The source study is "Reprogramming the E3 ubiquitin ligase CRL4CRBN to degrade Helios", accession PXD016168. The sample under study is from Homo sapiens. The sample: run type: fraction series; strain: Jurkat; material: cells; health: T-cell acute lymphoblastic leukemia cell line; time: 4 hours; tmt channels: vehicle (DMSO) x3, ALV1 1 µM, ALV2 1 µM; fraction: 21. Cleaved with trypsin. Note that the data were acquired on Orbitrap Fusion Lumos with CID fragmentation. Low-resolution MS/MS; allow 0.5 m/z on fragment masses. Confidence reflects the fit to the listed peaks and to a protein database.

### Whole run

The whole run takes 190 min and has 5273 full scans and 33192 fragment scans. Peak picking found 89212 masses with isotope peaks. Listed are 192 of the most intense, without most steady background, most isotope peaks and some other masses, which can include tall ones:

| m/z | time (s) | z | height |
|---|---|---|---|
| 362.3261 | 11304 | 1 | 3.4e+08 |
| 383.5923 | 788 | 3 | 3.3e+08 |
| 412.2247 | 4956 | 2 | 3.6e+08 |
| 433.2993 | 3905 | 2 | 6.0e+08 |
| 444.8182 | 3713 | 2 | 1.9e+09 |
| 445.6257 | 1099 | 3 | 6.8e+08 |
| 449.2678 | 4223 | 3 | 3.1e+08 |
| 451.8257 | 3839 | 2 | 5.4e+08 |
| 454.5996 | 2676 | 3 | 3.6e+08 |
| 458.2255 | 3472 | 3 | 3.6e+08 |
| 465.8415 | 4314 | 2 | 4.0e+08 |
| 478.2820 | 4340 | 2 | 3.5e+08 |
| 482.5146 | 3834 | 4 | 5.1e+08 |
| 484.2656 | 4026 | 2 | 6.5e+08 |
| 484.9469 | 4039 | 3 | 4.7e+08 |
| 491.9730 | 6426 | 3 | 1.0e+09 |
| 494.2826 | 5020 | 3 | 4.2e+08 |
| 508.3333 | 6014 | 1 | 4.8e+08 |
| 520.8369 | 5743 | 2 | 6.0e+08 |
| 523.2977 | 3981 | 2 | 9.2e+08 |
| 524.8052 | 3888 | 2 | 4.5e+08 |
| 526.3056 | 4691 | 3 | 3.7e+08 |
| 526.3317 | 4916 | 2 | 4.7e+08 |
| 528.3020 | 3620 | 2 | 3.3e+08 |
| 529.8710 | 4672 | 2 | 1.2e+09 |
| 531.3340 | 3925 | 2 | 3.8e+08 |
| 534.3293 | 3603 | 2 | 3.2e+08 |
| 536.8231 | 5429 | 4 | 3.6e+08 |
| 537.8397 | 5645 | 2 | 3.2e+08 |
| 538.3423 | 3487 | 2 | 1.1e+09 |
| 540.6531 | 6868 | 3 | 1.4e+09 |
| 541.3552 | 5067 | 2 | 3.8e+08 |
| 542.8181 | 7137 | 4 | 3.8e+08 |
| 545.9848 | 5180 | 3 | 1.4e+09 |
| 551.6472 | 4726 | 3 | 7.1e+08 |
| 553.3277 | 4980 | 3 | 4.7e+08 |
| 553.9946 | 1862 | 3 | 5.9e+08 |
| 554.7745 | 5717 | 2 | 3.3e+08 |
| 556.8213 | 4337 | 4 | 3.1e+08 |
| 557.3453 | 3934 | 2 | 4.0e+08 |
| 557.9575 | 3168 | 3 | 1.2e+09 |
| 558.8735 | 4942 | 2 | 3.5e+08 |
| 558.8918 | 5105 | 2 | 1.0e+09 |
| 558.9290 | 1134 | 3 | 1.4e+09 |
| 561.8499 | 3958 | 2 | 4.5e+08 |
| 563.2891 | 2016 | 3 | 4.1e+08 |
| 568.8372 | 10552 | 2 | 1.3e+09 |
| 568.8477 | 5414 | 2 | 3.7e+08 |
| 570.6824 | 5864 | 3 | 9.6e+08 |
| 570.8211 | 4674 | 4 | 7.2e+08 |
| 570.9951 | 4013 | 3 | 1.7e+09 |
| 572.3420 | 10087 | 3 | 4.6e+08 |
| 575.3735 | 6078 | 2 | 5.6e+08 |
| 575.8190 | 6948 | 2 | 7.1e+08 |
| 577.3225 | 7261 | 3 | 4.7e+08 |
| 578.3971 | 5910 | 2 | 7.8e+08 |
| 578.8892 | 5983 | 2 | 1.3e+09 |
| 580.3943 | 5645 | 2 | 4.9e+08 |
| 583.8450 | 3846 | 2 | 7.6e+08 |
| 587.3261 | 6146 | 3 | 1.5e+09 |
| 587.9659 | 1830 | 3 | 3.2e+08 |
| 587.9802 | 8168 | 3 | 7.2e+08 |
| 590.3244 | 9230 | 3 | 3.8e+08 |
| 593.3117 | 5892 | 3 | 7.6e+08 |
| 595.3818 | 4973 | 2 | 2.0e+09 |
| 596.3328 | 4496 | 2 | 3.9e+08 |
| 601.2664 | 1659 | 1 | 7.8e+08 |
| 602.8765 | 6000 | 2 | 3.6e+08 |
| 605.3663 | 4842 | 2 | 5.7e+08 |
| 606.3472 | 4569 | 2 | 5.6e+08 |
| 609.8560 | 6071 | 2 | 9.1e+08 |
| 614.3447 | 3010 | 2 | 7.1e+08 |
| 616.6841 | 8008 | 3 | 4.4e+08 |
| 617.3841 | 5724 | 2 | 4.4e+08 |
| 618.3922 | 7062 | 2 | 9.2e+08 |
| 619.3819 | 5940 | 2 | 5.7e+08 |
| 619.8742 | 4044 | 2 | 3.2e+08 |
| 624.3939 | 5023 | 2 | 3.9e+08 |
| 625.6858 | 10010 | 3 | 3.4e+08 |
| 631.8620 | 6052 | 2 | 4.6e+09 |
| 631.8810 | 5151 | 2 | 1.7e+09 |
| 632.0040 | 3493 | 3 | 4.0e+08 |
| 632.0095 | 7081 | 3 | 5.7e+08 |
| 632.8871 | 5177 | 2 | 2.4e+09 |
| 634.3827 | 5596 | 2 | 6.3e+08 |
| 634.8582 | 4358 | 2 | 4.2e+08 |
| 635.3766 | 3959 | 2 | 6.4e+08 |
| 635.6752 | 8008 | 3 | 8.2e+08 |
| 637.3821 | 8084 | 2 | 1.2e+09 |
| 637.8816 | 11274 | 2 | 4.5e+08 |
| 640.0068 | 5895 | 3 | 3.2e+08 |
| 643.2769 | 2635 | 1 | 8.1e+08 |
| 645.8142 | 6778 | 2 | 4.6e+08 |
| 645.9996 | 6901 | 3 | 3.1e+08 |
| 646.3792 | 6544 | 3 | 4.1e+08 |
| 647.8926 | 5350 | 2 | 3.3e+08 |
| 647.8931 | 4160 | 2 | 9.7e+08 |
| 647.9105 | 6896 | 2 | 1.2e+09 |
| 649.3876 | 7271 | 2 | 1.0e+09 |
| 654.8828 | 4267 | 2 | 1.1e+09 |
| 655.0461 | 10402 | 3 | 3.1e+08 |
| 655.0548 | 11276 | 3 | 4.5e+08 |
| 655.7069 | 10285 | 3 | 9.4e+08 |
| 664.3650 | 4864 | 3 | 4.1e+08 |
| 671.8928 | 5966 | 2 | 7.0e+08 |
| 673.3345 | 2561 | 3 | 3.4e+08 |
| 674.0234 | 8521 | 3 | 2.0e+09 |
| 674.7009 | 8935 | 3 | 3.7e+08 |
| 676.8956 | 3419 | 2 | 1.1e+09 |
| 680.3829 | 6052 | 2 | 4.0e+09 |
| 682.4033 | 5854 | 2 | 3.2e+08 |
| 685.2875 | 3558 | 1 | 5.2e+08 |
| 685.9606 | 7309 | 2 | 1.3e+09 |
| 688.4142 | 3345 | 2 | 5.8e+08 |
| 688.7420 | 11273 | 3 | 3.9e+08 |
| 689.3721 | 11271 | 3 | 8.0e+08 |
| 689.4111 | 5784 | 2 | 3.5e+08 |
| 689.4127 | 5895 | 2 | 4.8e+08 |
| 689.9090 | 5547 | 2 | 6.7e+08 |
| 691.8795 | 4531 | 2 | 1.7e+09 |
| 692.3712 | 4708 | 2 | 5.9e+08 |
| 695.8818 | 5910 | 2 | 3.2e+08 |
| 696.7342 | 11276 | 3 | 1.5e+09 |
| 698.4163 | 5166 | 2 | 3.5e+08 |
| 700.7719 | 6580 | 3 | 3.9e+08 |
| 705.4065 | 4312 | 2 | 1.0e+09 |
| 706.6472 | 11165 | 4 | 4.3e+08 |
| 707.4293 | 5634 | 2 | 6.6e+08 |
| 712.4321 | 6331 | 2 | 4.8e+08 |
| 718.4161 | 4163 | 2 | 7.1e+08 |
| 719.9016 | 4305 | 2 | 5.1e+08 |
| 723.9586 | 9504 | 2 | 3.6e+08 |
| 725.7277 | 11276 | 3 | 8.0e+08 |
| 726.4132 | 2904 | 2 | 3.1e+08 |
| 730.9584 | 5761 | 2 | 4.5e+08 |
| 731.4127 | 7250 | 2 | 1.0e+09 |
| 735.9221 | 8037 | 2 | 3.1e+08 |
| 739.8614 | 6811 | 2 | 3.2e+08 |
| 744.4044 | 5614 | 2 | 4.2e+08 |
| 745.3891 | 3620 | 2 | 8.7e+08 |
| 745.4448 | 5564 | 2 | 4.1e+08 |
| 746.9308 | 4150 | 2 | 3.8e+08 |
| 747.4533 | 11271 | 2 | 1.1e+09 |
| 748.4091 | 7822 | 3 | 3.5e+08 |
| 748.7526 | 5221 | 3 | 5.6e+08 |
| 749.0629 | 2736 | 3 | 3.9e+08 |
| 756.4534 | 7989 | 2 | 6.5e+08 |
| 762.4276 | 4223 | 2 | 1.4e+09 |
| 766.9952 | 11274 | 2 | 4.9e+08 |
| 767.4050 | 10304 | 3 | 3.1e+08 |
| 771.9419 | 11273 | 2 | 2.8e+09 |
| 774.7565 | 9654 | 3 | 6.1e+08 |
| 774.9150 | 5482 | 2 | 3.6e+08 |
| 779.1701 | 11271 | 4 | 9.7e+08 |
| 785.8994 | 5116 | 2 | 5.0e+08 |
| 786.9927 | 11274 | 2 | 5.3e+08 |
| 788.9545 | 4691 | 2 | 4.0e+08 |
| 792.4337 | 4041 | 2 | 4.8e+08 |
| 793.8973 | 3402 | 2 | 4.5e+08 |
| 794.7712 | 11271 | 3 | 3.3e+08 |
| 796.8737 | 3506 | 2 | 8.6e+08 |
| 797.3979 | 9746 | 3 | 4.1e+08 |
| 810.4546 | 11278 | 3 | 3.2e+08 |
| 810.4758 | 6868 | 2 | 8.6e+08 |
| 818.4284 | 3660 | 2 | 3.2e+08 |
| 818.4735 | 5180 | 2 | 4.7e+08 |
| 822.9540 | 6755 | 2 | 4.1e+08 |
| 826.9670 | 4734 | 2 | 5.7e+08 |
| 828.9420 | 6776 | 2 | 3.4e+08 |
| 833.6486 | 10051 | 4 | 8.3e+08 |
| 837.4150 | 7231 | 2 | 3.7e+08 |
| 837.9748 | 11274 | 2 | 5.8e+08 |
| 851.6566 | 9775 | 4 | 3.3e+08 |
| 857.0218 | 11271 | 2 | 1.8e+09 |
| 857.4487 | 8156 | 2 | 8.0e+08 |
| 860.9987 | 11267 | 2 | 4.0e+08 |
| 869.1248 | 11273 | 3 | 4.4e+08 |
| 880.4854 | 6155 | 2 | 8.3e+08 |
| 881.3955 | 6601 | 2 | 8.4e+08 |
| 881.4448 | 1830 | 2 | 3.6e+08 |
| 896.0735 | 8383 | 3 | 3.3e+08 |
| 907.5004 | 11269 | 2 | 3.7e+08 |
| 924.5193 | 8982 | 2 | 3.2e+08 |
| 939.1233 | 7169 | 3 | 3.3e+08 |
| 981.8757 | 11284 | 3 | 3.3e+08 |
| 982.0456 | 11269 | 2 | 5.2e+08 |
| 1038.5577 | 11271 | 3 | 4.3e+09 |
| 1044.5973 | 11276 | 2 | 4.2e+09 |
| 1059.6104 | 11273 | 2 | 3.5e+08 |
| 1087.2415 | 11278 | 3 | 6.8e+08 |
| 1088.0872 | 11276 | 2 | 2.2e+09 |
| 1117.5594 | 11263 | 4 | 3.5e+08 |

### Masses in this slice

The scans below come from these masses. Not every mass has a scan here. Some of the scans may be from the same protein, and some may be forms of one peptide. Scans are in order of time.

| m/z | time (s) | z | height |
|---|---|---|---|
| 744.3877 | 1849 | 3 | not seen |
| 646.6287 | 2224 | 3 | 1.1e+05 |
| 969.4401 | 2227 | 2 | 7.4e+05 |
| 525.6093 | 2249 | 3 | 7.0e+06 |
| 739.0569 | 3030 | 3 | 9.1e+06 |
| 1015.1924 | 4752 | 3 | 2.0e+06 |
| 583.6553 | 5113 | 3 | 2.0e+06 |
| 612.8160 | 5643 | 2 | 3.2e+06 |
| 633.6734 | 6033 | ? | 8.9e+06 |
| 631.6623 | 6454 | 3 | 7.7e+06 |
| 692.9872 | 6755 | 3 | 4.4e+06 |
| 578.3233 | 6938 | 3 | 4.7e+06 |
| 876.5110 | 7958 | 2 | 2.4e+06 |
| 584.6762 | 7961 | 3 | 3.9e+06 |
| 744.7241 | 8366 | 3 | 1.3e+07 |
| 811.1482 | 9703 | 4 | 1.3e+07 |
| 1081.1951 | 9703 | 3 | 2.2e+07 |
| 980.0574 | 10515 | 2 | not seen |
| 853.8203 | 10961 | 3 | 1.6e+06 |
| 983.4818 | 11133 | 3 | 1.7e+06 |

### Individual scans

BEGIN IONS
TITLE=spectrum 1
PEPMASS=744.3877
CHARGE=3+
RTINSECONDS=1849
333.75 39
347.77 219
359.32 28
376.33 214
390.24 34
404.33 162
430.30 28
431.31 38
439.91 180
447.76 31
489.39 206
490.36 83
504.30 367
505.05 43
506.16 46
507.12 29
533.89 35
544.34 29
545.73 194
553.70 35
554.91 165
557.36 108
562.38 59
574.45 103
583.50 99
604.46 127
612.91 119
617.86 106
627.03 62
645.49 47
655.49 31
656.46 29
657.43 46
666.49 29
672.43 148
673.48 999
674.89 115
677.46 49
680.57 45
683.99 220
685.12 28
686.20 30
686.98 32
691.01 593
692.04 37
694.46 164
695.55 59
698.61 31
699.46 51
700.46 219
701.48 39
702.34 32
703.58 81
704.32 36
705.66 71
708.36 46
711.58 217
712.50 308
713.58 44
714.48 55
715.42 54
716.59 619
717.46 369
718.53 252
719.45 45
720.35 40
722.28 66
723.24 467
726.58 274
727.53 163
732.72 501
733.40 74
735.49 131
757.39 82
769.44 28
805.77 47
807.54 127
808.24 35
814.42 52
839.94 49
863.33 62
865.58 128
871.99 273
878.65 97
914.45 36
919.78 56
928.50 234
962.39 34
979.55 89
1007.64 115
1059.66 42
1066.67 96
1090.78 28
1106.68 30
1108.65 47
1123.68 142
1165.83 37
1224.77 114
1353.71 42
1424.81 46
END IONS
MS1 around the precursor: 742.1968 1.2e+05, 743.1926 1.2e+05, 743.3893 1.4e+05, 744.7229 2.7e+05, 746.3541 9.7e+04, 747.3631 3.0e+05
What it could be:
1. (tmt)-QAQHLAETGSNM(ox)NDLK(tmt) - very strong
Fragment annotation: 504.30 b7 2+ | 712.50 y11 2+ | 871.99 b14 2+ | 928.50 b15 2+ or y15-H2O 2+ | 683.99 b11 2+ | 700.46 y4-H2O | 347.77 b4 2+ | 376.33 y1 | 489.39 y2 | 439.91 b6 2+ | 554.91 b8 2+ | 694.46 b4 | 404.33 b5 2+ | 1123.68 y8 | 865.58 y5 | 604.46 y3 | 807.54 b5 | 612.91 y9 2+ | 674.89 b11-H2O 2+ | 1007.64 b7 | 1224.77 y9 | 557.36 b3 | 617.86 b10-H2O 2+ | 574.45 b9-H2O 2+ | 583.50 b9 2+ | 878.65 b6 | 1066.67 y7 | 979.55 y6 | 490.36 y2 iso1 | 757.39 b12 2+ | 627.03 b10 2+ | 695.55 b4 iso1 | 562.38 y8 2+ | 814.42 b13 2+ | 1108.65 b8 | 1424.81 y11 | 1353.71 y10 | 1165.83 b9 | 359.32 y1-NH3 | 769.44 y12 2+

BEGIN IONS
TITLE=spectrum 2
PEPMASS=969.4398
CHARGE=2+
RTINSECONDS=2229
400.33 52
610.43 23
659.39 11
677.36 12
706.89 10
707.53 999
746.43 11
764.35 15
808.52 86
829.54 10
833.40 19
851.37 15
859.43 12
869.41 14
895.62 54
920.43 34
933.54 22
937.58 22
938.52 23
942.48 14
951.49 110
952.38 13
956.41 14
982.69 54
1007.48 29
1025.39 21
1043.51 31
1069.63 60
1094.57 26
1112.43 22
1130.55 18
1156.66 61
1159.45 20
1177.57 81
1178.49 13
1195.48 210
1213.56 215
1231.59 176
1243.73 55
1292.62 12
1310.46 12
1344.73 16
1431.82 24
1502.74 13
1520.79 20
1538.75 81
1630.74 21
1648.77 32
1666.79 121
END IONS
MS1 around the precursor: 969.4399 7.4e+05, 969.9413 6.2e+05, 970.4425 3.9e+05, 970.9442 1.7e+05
What it could be:
1. EDFDSTSSSSSTPPLQPR - very strong
Fragment annotation: 707.53 y6 | 1213.56 b12-H2O | 1231.59 b12 | 1666.79 b16 | 808.52 y7 | 1538.75 b15 | 1156.66 y11 | 1069.63 y10 | 1243.73 y12 | 982.69 y9 | 895.62 y8 | 400.33 y3 | 1648.77 b16-H2O | 1043.51 b10 | 1431.82 y14 | 610.43 y5 | 938.52 b9-H2O | 1112.43 b11-H2O | 1025.39 b10-H2O | 1520.79 b15-H2O | 1130.55 b11 | 764.35 b7-H2O | 851.37 b8-H2O | 956.41 b9 | 869.41 b8 | 677.36 b6-H2O

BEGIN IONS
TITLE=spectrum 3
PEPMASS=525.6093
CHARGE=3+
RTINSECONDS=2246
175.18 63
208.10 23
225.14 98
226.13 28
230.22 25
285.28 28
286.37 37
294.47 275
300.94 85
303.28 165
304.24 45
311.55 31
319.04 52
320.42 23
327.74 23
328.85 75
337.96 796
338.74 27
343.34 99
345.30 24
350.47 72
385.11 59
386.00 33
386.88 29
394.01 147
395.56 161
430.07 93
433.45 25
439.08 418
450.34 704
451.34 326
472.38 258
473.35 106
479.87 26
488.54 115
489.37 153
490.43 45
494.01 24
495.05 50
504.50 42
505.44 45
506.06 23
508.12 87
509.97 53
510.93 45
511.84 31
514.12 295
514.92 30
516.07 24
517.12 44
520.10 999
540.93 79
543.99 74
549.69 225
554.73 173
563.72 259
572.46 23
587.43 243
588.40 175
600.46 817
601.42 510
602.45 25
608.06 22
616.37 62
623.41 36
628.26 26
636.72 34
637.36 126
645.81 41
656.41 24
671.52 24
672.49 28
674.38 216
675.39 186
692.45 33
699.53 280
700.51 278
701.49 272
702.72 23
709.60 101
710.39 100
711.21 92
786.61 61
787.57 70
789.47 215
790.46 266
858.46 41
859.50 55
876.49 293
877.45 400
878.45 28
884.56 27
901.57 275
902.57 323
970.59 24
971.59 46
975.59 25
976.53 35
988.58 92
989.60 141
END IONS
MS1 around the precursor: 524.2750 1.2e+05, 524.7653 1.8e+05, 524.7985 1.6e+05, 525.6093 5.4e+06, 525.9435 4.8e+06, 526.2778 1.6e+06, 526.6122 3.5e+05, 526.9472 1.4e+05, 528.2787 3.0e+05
What it could be:
1. (tmt)-LEQVSDSHFQR - very strong
Fragment annotation: 600.46 b3 | 337.96 y5 2+ | 450.34 y3 | 439.08 y7 2+ | 876.49 y7 | 699.53 b4 | 901.57 b6 | 294.47 y4 2+ | 563.72 b8 2+ | 472.38 b2 | 587.43 y4 | 674.38 y5 | 789.47 y6 | 303.28 y2 | 395.56 y6 2+ | 394.01 b5 2+ | 488.54 y8 2+ | 473.35 b2 iso1 | 343.34 b1 | 988.58 b7 | 300.94 b3 2+ | 175.18 y1 | 786.61 b5 | 975.59 y8 | 970.59 b7-H2O | 572.46 a3

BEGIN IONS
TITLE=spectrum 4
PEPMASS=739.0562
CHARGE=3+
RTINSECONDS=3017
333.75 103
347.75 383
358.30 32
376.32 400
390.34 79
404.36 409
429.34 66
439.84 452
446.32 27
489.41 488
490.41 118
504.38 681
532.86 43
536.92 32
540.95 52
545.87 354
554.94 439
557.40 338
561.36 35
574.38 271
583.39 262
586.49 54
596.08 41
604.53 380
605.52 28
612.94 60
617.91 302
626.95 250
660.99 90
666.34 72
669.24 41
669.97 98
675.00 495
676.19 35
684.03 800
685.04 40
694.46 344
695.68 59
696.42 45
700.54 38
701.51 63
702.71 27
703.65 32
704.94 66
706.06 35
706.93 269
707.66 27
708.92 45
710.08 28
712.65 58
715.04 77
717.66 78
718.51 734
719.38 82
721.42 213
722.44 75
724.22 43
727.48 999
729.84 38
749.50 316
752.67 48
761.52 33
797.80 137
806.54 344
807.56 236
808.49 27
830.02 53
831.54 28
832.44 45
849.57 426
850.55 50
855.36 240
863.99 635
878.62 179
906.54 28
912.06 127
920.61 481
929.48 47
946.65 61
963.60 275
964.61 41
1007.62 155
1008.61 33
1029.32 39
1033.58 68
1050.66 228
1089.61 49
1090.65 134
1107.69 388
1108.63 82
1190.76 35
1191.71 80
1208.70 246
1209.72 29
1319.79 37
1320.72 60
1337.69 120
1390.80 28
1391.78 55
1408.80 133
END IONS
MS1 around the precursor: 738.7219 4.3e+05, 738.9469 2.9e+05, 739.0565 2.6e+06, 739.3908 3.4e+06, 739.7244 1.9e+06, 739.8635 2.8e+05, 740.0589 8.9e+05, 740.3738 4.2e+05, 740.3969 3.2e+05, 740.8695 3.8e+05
Relative to scan 1, this peptide measures about 15.99 Da lighter. Shared peaks include scan 1's b7, b7 2+, b9 2+, b10 2+, b11 2+, y1, y2 and y3. Moved by the same mass, divided by the ion's charge: that scan's b12 2+ to 749.50, b13 2+ to 806.54, b14 2+ to 863.99, y5 to 849.57, y6 to 963.60.
What it could be:
1. (tmt)-QAQHLAETGSNMNDLK(tmt) - very strong
Fragment annotation: 684.03 b11 2+ | 718.51 y4 | 504.38 b7 2+ | 863.99 b14 2+ | 675.00 b11-H2O 2+ | 489.41 y2 | 920.61 b15 2+ | 439.84 b6 2+ | 849.57 y5 | 404.36 b5 2+ | 376.32 y1 | 1107.69 y8 | 347.75 b4 2+ | 604.53 y3 | 694.46 b4 | 806.54 b13 2+ | 557.40 b3 | 749.50 b12 2+ | 617.91 b10-H2O 2+ | 963.60 y6 | 574.38 b9-H2O 2+ | 583.39 b9 2+ | 626.95 b10 2+ | 1208.70 y9 | 1050.66 y7 | 878.62 b6 | 1007.62 b7 | 1090.65 b8-H2O or y8-NH3 | 1408.80 y11 | 1337.69 y10 | 490.41 y2 iso1 | 719.38 y4 iso1 | 1191.71 y9-NH3 | 1033.58 y7-NH3 | 429.34 b2 | 704.94 y11 2+ | 701.51 y4-NH3 | 1320.72 y10-NH3 | 1391.78 y11-NH3 | 586.49 y3-H2O | 830.02 y13 2+ | 1089.61 y8-H2O | 929.48 y15 2+ | 964.61 y6 iso1 | 700.54 y4-H2O | 761.52 y12 2+ | 1008.61 b7 iso1 | 1209.72 y9 iso1 | 1390.80 y11-H2O | 831.54 y5-H2O | 605.52 y3 iso1 | 702.71 y4-NH3 iso1

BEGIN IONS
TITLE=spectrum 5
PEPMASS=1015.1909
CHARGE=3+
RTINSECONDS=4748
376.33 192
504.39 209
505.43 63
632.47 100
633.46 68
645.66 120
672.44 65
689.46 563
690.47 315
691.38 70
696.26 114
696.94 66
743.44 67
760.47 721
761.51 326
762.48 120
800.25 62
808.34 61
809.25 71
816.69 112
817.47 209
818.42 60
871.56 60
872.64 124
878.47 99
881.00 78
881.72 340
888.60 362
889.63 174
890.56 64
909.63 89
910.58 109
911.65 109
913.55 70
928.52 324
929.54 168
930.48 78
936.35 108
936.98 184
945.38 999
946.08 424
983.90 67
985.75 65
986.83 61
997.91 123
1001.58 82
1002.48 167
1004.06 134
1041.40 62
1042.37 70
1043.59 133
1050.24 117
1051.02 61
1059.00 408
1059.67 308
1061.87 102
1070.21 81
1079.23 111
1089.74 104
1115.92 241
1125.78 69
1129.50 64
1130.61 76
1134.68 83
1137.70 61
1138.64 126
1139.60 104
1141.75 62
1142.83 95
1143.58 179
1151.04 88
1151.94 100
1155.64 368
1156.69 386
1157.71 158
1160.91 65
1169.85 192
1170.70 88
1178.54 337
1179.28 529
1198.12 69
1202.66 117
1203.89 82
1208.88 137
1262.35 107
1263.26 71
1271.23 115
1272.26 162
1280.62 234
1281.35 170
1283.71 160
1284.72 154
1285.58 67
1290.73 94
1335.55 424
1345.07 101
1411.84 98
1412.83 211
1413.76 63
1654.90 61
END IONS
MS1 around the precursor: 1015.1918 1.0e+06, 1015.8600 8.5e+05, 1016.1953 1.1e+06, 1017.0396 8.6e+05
What it could be:
1. VSGLQGSDALNIQQNQTSGGSLQAGQQK(tmt) - very strong
Fragment annotation: 945.38 y16 2+ | 760.47 y5 | 689.46 y4 | 1059.00 y18 2+ | 1155.64 b12 | 888.60 y6 | 1178.54 b24 2+ | 761.51 y5 iso1 | 928.52 b10 | 690.47 y4 iso1 | 1280.62 y23 2+ | 504.39 y2 | 376.33 y1 | 889.63 y6 iso1 | 929.54 b10 iso1 | 1283.71 b13 | 1284.72 b13 iso1 | 1138.64 b12-NH3 | 645.66 y11 2+ | 1202.66 y10 | 910.58 b10-H2O | 1139.60 b12-NH3 iso1 | 632.47 y3 | 1411.84 b14 | 1142.83 b23 2+ | 1151.04 y20 2+ | 1001.58 y7 or y17 2+ | 881.00 y15 2+ | 743.44 y5-NH3 | 672.44 y4-NH3 | 505.43 y2 iso1 | 1141.75 y20-H2O 2+ | 1137.70 b12-H2O | 871.56 y6-NH3

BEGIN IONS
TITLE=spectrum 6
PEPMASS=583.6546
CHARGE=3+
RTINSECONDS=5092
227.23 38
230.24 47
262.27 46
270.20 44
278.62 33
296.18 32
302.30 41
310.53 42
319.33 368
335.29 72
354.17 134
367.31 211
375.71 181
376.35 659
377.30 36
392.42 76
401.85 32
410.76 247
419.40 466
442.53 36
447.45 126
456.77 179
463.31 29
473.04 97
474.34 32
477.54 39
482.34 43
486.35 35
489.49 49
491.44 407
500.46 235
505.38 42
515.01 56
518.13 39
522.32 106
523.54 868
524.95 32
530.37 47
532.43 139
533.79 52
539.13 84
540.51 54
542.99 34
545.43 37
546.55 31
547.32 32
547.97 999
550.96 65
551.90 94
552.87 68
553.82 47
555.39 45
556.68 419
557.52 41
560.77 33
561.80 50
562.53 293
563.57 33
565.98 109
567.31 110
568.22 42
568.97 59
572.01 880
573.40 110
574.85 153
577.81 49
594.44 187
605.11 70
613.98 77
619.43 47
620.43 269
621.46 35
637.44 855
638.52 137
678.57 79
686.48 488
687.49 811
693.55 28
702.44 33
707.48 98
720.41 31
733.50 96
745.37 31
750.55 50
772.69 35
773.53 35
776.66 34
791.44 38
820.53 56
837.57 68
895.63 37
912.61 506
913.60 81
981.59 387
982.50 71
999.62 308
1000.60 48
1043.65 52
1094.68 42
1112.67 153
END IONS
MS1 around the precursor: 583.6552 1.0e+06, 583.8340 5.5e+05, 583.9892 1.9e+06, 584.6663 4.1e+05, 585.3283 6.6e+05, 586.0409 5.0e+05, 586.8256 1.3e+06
What it could be:
1. (tmt)-IVEDPESLNM(ox)K(tmt) - very strong
Fragment annotation: 547.97 b8-H2O 2+ | 523.54 y2 or y7-H2O 2+ | 637.44 y3 | 687.49 b10 2+ | 376.35 y1 | 912.61 b6 | 686.48 b4 | 419.40 y5 2+ | 556.68 b8 2+ | 491.44 b7-H2O 2+ | 981.59 b7-H2O | 319.33 y3 2+ | 999.62 b7 | 620.43 y3-NH3 | 500.46 b7 2+ | 375.71 y4 2+ | 456.77 b6 2+ | 1112.67 b8 | 532.43 y7 2+ | 638.52 y3 iso1 | 733.50 y4-NH3 | 913.60 b6 iso1 | 982.50 b7-H2O iso1 | 837.57 y5 | 750.55 y4 | 1000.60 b7 iso1 | 619.43 y3-H2O | 1094.68 b8-H2O | 505.38 y2-H2O | 377.30 y1 iso1 | 442.53 b2 | 621.46 y3-NH3 iso1

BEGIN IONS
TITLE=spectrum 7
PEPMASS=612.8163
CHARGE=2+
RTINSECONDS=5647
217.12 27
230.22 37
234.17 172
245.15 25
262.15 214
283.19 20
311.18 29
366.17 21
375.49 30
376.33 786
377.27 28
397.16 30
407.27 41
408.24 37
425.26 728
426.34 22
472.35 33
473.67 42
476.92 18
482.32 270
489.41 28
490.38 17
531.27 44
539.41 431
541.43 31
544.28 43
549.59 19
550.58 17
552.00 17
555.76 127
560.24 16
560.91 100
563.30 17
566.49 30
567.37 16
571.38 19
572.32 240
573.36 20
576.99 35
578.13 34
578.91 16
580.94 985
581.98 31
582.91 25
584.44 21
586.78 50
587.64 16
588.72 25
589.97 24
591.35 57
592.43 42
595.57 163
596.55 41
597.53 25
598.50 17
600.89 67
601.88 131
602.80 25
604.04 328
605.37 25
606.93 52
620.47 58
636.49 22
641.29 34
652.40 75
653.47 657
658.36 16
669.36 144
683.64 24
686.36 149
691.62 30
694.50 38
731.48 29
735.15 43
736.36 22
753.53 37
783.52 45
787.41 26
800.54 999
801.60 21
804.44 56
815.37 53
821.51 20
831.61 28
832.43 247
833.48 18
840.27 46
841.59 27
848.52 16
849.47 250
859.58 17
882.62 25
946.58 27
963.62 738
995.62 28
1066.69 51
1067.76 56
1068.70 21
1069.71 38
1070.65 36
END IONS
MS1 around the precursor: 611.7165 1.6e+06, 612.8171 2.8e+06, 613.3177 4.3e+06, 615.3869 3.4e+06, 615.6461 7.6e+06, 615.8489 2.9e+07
What it could be:
1. NFYFNYK(tmt) - very strong
Fragment annotation: 800.54 y4 | 376.33 y1 | 963.62 y5 | 425.26 b3 | 653.47 y3 | 539.41 y2 | 604.04 p-H2O 2+ | 482.32 y5 2+ | 849.47 b6 | 832.43 b6-NH3 | 572.32 b4 | 262.15 b2 | 234.17 a2 | 686.36 b5 | 669.36 b5-NH3 | 555.76 y6 2+ | 783.52 y4-NH3 | 544.28 a4 | 407.27 b3-H2O | 397.16 a3 | 377.27 y1 iso1 | 946.58 y5-NH3 | 245.15 b2-NH3 | 426.34 b3 iso1 | 801.60 y4 iso1 | 573.36 b4 iso1 | 833.48 b6-NH3 iso1

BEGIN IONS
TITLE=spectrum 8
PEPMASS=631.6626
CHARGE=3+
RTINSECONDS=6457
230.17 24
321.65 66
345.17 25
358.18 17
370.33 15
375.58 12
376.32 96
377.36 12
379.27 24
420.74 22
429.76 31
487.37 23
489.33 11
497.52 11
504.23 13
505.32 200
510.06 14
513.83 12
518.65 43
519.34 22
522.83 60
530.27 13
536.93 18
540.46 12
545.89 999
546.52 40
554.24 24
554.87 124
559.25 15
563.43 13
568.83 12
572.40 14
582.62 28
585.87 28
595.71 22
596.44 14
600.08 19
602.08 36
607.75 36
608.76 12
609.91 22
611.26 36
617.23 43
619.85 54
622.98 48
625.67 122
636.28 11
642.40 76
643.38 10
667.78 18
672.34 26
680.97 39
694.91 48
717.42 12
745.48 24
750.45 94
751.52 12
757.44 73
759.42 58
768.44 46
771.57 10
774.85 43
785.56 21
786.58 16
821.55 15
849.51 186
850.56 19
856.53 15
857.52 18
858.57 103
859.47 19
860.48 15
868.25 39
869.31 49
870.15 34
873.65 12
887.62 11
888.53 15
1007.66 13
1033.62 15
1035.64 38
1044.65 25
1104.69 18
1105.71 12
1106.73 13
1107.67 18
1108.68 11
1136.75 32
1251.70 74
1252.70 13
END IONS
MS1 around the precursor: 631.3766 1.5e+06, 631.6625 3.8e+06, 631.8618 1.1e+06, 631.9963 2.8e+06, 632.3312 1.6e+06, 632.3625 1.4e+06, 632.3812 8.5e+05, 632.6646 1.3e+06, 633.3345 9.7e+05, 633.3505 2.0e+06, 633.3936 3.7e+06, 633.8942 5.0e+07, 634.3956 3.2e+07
What it could be:
1. (tmt)-QFMNVWTDHEK(tmt) - very strong
Fragment annotation: 505.32 y2 or b2 | 849.51 b5 | 625.67 p-H2O 3+ | 858.57 y5 | 376.32 y1 | 750.45 b4 | 642.40 y3 | 1251.70 b8 | 757.44 y4 | 522.83 y6 2+ | 768.44 y10 2+ | 1035.64 b6 | 1136.75 b7 | 429.76 y5 2+ | 1044.65 y6 | 379.27 y4 2+ | 850.56 b5 iso1 | 859.47 y5 iso1 | 1252.70 b8 iso1 | 377.36 y1 iso1 | 751.52 b4 iso1 | 643.38 y3 iso1

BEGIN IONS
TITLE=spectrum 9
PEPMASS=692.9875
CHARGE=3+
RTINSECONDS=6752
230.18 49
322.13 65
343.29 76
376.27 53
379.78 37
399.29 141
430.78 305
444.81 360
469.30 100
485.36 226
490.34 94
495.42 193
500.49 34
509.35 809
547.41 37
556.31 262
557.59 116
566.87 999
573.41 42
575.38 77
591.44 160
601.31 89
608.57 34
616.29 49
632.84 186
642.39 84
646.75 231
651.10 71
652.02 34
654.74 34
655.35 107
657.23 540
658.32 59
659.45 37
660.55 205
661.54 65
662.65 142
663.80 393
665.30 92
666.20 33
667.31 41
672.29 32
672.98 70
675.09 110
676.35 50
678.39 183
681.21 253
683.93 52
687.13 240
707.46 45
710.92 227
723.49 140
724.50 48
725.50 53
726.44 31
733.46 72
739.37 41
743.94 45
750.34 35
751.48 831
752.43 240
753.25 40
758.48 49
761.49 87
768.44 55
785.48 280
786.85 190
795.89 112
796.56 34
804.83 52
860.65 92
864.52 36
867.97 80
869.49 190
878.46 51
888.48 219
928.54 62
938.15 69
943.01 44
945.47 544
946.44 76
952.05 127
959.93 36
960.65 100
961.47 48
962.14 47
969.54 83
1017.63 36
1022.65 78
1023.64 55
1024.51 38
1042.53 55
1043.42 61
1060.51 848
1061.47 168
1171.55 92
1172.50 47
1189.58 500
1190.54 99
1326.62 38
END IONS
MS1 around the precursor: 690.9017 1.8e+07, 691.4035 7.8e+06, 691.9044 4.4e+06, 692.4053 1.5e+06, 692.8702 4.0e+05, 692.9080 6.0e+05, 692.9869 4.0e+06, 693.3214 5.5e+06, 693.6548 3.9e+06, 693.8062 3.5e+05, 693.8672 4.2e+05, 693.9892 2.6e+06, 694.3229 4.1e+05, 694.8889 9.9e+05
What it could be:
1. (tmt)-LFTC(cam)HEDC(cam)QTSFFR - very strong
Fragment annotation: 566.87 b7 2+ | 1060.51 y8 | 751.48 b4 | 509.35 b6 2+ | 945.47 y7 | 657.23 y5 | 1189.58 y9 | 663.80 y10 2+ | 444.81 b5 2+ | 785.48 y6 | 556.31 y4 | 687.13 p-H2O 3+ | 752.43 b4 iso1 | 646.75 b8 2+ | 710.92 b9 2+ | 888.48 b5 | 869.49 b12-H2O 2+ | 1061.47 y8 iso1 | 591.44 b3 | 723.49 a4 | 952.05 b13 2+ | 795.89 b11-H2O 2+ | 469.30 y3 | 1190.54 y9 iso1 | 490.34 b2 | 1171.55 y9-H2O | 761.49 b10 2+ | 867.97 y13 2+ | 343.29 b1 | 946.44 y7 iso1 | 733.46 b4-H2O | 658.32 y5 iso1 | 768.44 y6-NH3 | 1042.53 y8-H2O | 878.46 b12 2+ | 743.94 y11 2+ | 573.41 b3-H2O | 1326.62 y10 | 1017.63 b6

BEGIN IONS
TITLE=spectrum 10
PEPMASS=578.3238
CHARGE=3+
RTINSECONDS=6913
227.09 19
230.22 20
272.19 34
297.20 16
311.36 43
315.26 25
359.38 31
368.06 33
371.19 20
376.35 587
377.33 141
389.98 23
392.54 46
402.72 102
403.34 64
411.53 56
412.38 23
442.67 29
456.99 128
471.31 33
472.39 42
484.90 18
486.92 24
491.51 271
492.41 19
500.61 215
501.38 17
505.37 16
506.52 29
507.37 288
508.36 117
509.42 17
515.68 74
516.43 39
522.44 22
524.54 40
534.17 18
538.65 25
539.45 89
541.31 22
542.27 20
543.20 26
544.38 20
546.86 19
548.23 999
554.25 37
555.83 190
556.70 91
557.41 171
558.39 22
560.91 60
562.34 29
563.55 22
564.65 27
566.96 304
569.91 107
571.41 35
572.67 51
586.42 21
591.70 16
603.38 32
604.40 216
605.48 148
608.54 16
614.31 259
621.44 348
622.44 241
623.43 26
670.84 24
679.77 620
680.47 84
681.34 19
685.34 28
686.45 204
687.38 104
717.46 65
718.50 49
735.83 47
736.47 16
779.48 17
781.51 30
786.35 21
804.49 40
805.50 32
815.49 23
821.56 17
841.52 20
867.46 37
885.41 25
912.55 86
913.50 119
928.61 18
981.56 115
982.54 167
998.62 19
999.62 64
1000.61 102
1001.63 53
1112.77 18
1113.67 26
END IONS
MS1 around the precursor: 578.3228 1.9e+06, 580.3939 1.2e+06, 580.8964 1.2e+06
Relative to scan 6, the neutral mass is about 15.99 Da lighter. The peaks in common include scan 6's b4, b6, b6 2+, b7, b7 2+ and y1. Moved by the same mass, divided by the ion's charge: that scan's b10 2+ to 679.77, y3 to 621.44, y5 to 821.56, y5 2+ to 411.53, y7 2+ to 524.54.
What it could be:
1. (tmt)-IVEDPESLNMK(tmt) - very strong
Fragment annotation: 548.23 b8-H2O 2+ | 679.77 b10 2+ | 376.35 y1 | 621.44 y3 | 507.37 y2 | 491.51 b7-H2O 2+ | 614.31 b9 2+ | 604.40 y3-NH3 | 500.61 b7 2+ | 686.45 b4 | 377.33 y1 iso1 | 456.99 b6 2+ | 508.36 y2 iso1 | 981.56 b7-H2O | 687.38 b4 iso1 | 912.55 b6 | 999.62 b7 | 411.53 y5 2+ | 524.54 y7 2+ | 571.41 b3 | 315.26 a1 | 821.56 y5

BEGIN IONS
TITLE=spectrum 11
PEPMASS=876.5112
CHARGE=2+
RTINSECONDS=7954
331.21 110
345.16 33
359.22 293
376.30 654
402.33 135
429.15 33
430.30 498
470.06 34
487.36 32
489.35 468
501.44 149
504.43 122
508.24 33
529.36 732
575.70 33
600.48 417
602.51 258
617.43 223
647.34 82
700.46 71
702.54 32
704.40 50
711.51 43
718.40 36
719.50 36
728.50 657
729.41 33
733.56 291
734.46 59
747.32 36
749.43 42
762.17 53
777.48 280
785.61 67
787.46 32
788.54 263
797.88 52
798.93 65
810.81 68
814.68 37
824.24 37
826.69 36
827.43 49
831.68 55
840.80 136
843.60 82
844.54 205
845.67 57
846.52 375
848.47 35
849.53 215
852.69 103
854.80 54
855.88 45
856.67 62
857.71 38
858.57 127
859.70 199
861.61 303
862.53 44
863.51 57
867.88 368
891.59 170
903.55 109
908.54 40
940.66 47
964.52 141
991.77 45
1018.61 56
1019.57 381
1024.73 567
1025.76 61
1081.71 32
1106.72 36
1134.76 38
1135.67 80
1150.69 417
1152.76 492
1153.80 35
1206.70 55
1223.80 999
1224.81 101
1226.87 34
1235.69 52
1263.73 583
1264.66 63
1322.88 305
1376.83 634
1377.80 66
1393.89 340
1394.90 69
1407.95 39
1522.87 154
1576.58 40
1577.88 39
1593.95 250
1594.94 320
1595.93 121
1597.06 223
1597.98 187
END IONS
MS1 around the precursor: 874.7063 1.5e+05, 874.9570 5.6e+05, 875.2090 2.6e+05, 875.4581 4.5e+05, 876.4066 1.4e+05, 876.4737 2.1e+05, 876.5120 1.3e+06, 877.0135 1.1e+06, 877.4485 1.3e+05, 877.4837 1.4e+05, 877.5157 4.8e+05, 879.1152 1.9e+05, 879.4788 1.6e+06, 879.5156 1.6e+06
What it could be:
1. (tmt)-EAVAQYQMIIK(tmt) - very strong
Fragment annotation: 1223.80 y8 | 529.36 b3 | 728.50 b5 | 376.30 y1 | 1376.83 b10 | 1263.73 b9 | 1024.73 y6 | 430.30 b2 | 1152.76 y7 | 489.35 y2 | 1150.69 b8 | 600.48 b4 | 1019.57 b7 | 867.88 p-H2O 2+ | 1393.89 y10 | 1322.88 y9 | 861.61 y5 | 359.22 b1 | 733.56 y4 | 602.51 y3 | 844.54 y5-NH3 | 891.59 b6 | 501.44 a3 | 402.33 a2 | 331.21 a1 | 1224.81 y8 iso1 | 843.60 y5-H2O | 1135.67 y7-NH3 | 700.46 a5 | 1394.90 y10 iso1 | 1377.80 b10 iso1 | 1264.66 b9 iso1 | 1025.76 y6 iso1 | 734.46 y4 iso1 | 863.51 a6 | 845.67 y5-NH3 iso1 | 1206.70 y8-NH3 | 862.53 y5 iso1 | 711.51 b5-NH3 | 1134.76 y7-H2O | 1153.80 y7 iso1 | 729.41 b5 iso1

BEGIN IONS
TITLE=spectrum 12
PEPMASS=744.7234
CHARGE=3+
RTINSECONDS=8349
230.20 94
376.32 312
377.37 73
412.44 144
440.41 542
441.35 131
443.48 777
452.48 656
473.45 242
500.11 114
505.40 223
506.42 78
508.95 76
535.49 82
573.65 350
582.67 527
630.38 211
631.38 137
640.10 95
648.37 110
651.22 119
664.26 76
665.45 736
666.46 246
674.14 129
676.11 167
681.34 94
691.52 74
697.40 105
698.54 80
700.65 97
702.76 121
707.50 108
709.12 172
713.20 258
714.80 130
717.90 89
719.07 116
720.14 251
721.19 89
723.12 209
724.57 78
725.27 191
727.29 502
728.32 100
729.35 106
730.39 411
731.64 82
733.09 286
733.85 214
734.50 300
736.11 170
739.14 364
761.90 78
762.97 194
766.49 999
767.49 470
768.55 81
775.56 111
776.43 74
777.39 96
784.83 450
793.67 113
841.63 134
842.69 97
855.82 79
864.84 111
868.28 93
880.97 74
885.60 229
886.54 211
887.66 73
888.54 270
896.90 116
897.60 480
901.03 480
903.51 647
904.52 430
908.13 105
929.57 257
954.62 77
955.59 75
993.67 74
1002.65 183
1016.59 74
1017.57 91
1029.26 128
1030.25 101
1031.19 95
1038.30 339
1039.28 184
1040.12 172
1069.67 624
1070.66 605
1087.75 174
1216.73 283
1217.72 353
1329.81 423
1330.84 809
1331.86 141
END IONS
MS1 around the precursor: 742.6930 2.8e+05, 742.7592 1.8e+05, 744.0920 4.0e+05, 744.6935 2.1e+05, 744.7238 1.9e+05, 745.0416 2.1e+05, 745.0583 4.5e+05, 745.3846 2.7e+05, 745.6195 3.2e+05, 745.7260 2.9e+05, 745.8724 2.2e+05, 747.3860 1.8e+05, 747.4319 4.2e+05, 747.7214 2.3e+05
What it could be:
1. (tmt)-PLPC(cam)GSLDFIHTC(cam)EK(tmt) - very strong
Fragment annotation: 766.49 y4 | 665.45 y3 | 452.48 y5 2+ | 903.51 y5 | 1069.67 b8 | 440.41 b2 | 582.67 y7 2+ | 767.49 y4 iso1 | 784.83 b12 2+ | 904.52 y5 iso1 | 1329.81 b10 | 739.14 p-H2O 3+ | 376.32 y1 | 1216.73 b9 | 666.46 y3 iso1 | 505.40 y2 | 412.44 a2 | 841.63 b6 | 441.35 b2 iso1 | 775.56 b12-H2O 2+ | 864.84 b13 2+ | 648.37 y3-NH3 | 697.40 b4 | 640.10 y8 2+ | 535.49 b8 2+ | 506.42 y2 iso1 | 954.62 b7 | 508.95 y6 2+ | 1016.59 y6 | 377.37 y1 iso1

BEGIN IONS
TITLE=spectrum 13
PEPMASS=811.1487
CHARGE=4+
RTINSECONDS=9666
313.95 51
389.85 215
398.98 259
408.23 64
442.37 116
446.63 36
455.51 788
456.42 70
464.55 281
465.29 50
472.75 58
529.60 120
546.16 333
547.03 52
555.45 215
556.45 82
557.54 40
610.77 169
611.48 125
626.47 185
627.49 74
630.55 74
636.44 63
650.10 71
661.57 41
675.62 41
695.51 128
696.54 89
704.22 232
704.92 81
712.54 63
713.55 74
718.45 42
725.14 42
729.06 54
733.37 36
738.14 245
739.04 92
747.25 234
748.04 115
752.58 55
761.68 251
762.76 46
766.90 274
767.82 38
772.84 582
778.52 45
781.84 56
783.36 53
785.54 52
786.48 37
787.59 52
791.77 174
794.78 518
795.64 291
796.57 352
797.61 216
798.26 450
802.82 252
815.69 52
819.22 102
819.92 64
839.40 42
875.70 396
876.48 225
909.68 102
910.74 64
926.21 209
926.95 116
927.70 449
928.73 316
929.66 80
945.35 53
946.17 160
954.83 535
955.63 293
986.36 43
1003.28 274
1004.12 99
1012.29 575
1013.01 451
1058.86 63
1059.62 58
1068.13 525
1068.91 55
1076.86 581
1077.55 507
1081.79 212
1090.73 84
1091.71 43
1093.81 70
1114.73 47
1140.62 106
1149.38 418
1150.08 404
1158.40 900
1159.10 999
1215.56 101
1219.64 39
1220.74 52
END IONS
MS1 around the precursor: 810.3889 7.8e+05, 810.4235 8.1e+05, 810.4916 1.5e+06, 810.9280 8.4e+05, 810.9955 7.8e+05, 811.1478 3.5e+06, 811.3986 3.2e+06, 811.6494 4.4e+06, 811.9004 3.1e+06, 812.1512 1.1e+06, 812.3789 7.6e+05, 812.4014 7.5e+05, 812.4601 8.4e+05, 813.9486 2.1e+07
What it could be:
1. (tmt)-LVIASTLYEDGTLDDGEYNPTDDRPSR - very strong
Fragment annotation: 1158.40 y20 2+ | 1076.86 y19 2+ | 1012.29 y18 2+ | 954.83 y17 2+ | 927.70 b7 | 1150.08 b19 2+ | 875.70 y15 2+ | 796.57 b6-H2O | 928.73 b7 iso1 | 761.68 y13 2+ | 797.61 b6-H2O iso1 | 555.45 b3 | 926.21 y16 2+ | 626.47 b4 | 695.51 b5-H2O | 442.37 b2 | 909.68 b7-H2O or b15-H2O 2+ | 819.22 y14 2+ | 1090.73 b8 | 556.45 b3 iso1 | 627.49 b4 iso1 | 713.55 b5 | 1220.74 y10 | 1091.71 b8 iso1 | 1219.64 b9

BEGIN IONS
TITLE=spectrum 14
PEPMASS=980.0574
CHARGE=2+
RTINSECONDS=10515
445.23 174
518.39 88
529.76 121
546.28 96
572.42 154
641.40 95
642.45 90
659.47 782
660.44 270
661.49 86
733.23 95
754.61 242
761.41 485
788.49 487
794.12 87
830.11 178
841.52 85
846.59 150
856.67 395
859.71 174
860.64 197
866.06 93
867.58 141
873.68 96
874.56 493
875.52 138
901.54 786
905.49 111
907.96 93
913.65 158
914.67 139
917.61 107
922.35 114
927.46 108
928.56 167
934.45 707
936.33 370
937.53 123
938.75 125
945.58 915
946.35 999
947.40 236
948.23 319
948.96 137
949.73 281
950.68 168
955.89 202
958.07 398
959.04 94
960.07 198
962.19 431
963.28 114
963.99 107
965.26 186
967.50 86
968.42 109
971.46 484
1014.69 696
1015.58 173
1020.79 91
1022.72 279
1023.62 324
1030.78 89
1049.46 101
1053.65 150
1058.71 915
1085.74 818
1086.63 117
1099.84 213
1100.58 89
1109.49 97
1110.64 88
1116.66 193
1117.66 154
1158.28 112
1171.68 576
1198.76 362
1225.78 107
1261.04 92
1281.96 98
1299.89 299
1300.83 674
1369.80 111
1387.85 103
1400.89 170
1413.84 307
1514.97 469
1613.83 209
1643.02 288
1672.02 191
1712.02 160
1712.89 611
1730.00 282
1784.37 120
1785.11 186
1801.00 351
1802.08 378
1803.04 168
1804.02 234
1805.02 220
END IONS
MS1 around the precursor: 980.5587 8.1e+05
What it could be:
1. (tmt)-SQTNTLAIIESGGGILR - very strong
Fragment annotation: 945.58 b7 | 1058.71 b8 | 1085.74 y11 | 901.54 y9 | 659.47 y7 | 1014.69 y10 | 1300.83 b10 | 1171.68 b9 | 874.56 b6 | 788.49 y8 | 761.41 b5 | 971.46 p-H2O 2+ | 1514.97 y15 | 1198.76 y12 | 1413.84 y14 | 1299.89 y13 | 1643.02 y16 | 660.44 b4 | 1672.02 b15 | 1785.11 b16 | 445.23 b2 | 1015.58 y10 iso1 | 928.56 b7-NH3 | 572.42 y6 | 846.59 a6 | 875.52 b6 iso1 | 1086.63 y11 iso1 | 1369.80 b11-H2O | 917.61 a7 | 1387.85 b11 | 546.28 b3 | 641.40 y7-H2O | 518.39 a3 | 661.49 b4 iso1

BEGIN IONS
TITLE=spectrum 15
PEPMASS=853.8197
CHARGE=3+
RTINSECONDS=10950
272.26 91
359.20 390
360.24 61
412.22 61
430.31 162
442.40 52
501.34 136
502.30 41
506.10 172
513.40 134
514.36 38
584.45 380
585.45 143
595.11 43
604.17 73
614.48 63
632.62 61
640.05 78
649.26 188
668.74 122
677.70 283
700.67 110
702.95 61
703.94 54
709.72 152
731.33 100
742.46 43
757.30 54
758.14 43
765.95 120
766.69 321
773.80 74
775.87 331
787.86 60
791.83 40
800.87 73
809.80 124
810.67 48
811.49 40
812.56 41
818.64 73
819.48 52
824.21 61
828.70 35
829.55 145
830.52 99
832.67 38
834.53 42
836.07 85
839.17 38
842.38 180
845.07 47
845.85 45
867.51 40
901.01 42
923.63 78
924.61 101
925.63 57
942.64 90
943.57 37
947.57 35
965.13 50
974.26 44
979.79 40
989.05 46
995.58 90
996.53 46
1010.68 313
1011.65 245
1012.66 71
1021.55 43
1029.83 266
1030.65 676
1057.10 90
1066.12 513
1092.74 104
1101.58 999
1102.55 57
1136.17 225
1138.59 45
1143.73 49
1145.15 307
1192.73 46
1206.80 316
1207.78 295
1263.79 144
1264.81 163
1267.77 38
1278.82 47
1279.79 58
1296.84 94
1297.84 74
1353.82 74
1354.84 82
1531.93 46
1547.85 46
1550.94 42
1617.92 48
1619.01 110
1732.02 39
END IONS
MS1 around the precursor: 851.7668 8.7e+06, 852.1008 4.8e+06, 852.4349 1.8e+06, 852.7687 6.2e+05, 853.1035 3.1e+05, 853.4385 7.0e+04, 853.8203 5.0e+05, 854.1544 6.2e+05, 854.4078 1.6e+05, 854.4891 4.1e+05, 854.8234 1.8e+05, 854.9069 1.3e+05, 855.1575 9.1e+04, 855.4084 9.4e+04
What it could be:
1. (tmt)-VLAAPQNSPVGPGLSISQLAASPR - very strong
Fragment annotation: 1101.58 b21 2+ | 359.20 y3 | 584.45 b4 | 775.87 y16 2+ | 1206.80 b10 | 1010.68 b8 | 1207.78 b10 iso1 | 677.70 y14 2+ | 649.26 y13 2+ | 506.10 b8 2+ | 430.31 y4 | 709.72 b13 2+ | 829.55 y8 | 1263.79 b11 | 585.45 b4 iso1 | 501.34 y5 | 513.40 b3 | 809.80 b15 2+ | 765.95 b14 2+ | 700.67 b13-H2O 2+ | 924.61 y9-H2O | 830.52 y8 iso1 | 1296.84 y13 | 272.26 y2 | 942.64 y9 | 923.63 b7 | 1297.84 y13 iso1 | 1353.82 y14 | 614.48 y6 | 360.24 y3 iso1 | 412.22 y4-H2O | 1279.79 y13-NH3 | 442.40 b2 | 1617.92 b15 | 1278.82 y13-H2O | 1531.93 y16-H2O | 742.46 y7 | 502.30 y5 iso1 | 812.56 y8-NH3 | 514.36 b3 iso1 | 943.57 y9 iso1

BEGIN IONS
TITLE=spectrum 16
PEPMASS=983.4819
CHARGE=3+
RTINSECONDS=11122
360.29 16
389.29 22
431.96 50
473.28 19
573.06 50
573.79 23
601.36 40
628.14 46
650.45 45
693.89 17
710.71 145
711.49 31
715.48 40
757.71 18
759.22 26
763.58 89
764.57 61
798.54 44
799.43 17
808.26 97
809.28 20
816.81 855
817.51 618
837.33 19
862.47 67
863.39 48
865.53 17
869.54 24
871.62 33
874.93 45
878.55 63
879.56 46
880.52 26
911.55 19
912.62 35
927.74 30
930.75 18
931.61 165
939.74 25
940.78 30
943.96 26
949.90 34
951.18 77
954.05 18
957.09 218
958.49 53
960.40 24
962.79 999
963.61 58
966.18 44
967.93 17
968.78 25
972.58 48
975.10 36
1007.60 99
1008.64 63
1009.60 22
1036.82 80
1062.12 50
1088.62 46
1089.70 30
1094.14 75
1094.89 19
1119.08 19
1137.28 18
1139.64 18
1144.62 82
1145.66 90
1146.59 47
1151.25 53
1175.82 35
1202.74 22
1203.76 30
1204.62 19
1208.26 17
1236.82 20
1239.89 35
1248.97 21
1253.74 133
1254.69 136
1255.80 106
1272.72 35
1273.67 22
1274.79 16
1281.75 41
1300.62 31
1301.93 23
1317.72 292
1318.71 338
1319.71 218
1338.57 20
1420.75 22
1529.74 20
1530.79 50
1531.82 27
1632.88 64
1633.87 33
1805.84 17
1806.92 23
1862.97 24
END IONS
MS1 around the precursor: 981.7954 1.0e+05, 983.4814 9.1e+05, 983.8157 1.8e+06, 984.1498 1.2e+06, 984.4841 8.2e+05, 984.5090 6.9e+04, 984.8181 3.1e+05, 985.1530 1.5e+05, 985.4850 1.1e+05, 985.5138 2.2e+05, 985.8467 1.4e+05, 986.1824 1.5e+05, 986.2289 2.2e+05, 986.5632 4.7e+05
What it could be:
1. (tmt)-EIENM(ox)ILNDPDFQHEDLNFLTR - very strong
Fragment annotation: 962.79 b14-H2O 2+ | 816.81 y13 2+ | 1317.72 b9 | 710.71 y11 2+ | 1254.69 y10-H2O | 1255.80 y10-H2O iso1 | 1007.60 y8 | 763.58 y6 | 1144.62 y9 | 862.47 b5 | 1008.64 y8 iso1 | 878.55 y7 | 958.49 b6-NH3 | 1088.62 b7 | 879.56 y7 iso1 | 650.45 y5 | 715.48 b4 | 601.36 b3 | 1272.72 y10 | 1089.70 b7 iso1 | 1202.74 b8 | 389.29 y3 | 1273.67 y10 iso1

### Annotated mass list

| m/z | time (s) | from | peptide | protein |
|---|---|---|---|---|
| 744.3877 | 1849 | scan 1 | (tmt)-QAQHLAETGSNM(ox)NDLK(tmt) | SKIC3 |
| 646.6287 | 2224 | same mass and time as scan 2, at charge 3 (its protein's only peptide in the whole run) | EDFDSTSSSSSTPPLQPR | CUL4B (rests on one peptide) |
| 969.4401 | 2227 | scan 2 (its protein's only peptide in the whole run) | EDFDSTSSSSSTPPLQPR | CUL4B (rests on one peptide) |
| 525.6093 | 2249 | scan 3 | (tmt)-LEQVSDSHFQR | NCOR1 |
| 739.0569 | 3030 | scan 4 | (tmt)-QAQHLAETGSNMNDLK(tmt) | SKIC3 |
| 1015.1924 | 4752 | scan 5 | VSGLQGSDALNIQQNQTSGGSLQAGQQK(tmt) | SP1 |
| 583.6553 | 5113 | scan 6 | (tmt)-IVEDPESLNM(ox)K(tmt) | FASTKD2 |
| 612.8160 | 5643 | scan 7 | NFYFNYK(tmt) | NCOR1 (or a close relative) |
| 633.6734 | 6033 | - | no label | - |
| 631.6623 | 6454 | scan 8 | (tmt)-QFMNVWTDHEK(tmt) | NCOR1 |
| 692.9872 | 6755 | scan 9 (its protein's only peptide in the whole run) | (tmt)-LFTC(cam)HEDC(cam)QTSFFR | PLEKHM2 (rests on one peptide) |
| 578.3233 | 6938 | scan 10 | (tmt)-IVEDPESLNMK(tmt) | FASTKD2 |
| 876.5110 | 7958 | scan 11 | (tmt)-EAVAQYQMIIK(tmt) | SKIC3 |
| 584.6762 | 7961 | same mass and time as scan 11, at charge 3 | (tmt)-EAVAQYQMIIK(tmt) | SKIC3 |
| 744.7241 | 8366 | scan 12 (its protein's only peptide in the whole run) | (tmt)-PLPC(cam)GSLDFIHTC(cam)EK(tmt) | NFX1 (rests on one peptide) |
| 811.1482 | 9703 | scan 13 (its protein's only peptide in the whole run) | (tmt)-LVIASTLYEDGTLDDGEYNPTDDRPSR | POLR2H (rests on one peptide) |
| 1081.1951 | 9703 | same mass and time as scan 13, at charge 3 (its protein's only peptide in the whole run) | (tmt)-LVIASTLYEDGTLDDGEYNPTDDRPSR | POLR2H (rests on one peptide) |
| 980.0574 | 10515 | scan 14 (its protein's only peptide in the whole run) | (tmt)-SQTNTLAIIESGGGILR | APC (rests on one peptide) |
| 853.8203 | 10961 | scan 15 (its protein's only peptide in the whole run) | (tmt)-VLAAPQNSPVGPGLSISQLAASPR | NPHP4 (rests on one peptide) |
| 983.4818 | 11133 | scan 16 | (tmt)-EIENM(ox)ILNDPDFQHEDLNFLTR | ACOX1 |

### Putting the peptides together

- Scans 1, 4 and 11: 2 peptides of Superkiller complex protein 3 (SKIC3, Q6PGP7). These scans cover residues 650-660 and 789-804 of its 1564 residues.
- Scans 3, 7 and 8: 3 peptides of Nuclear receptor corepressor 1 (NCOR1, O75376). These scans cover residues 111-121, 435-445 and 664-670 of its 2440 residues. 1 of the peptides could also come from a close relative.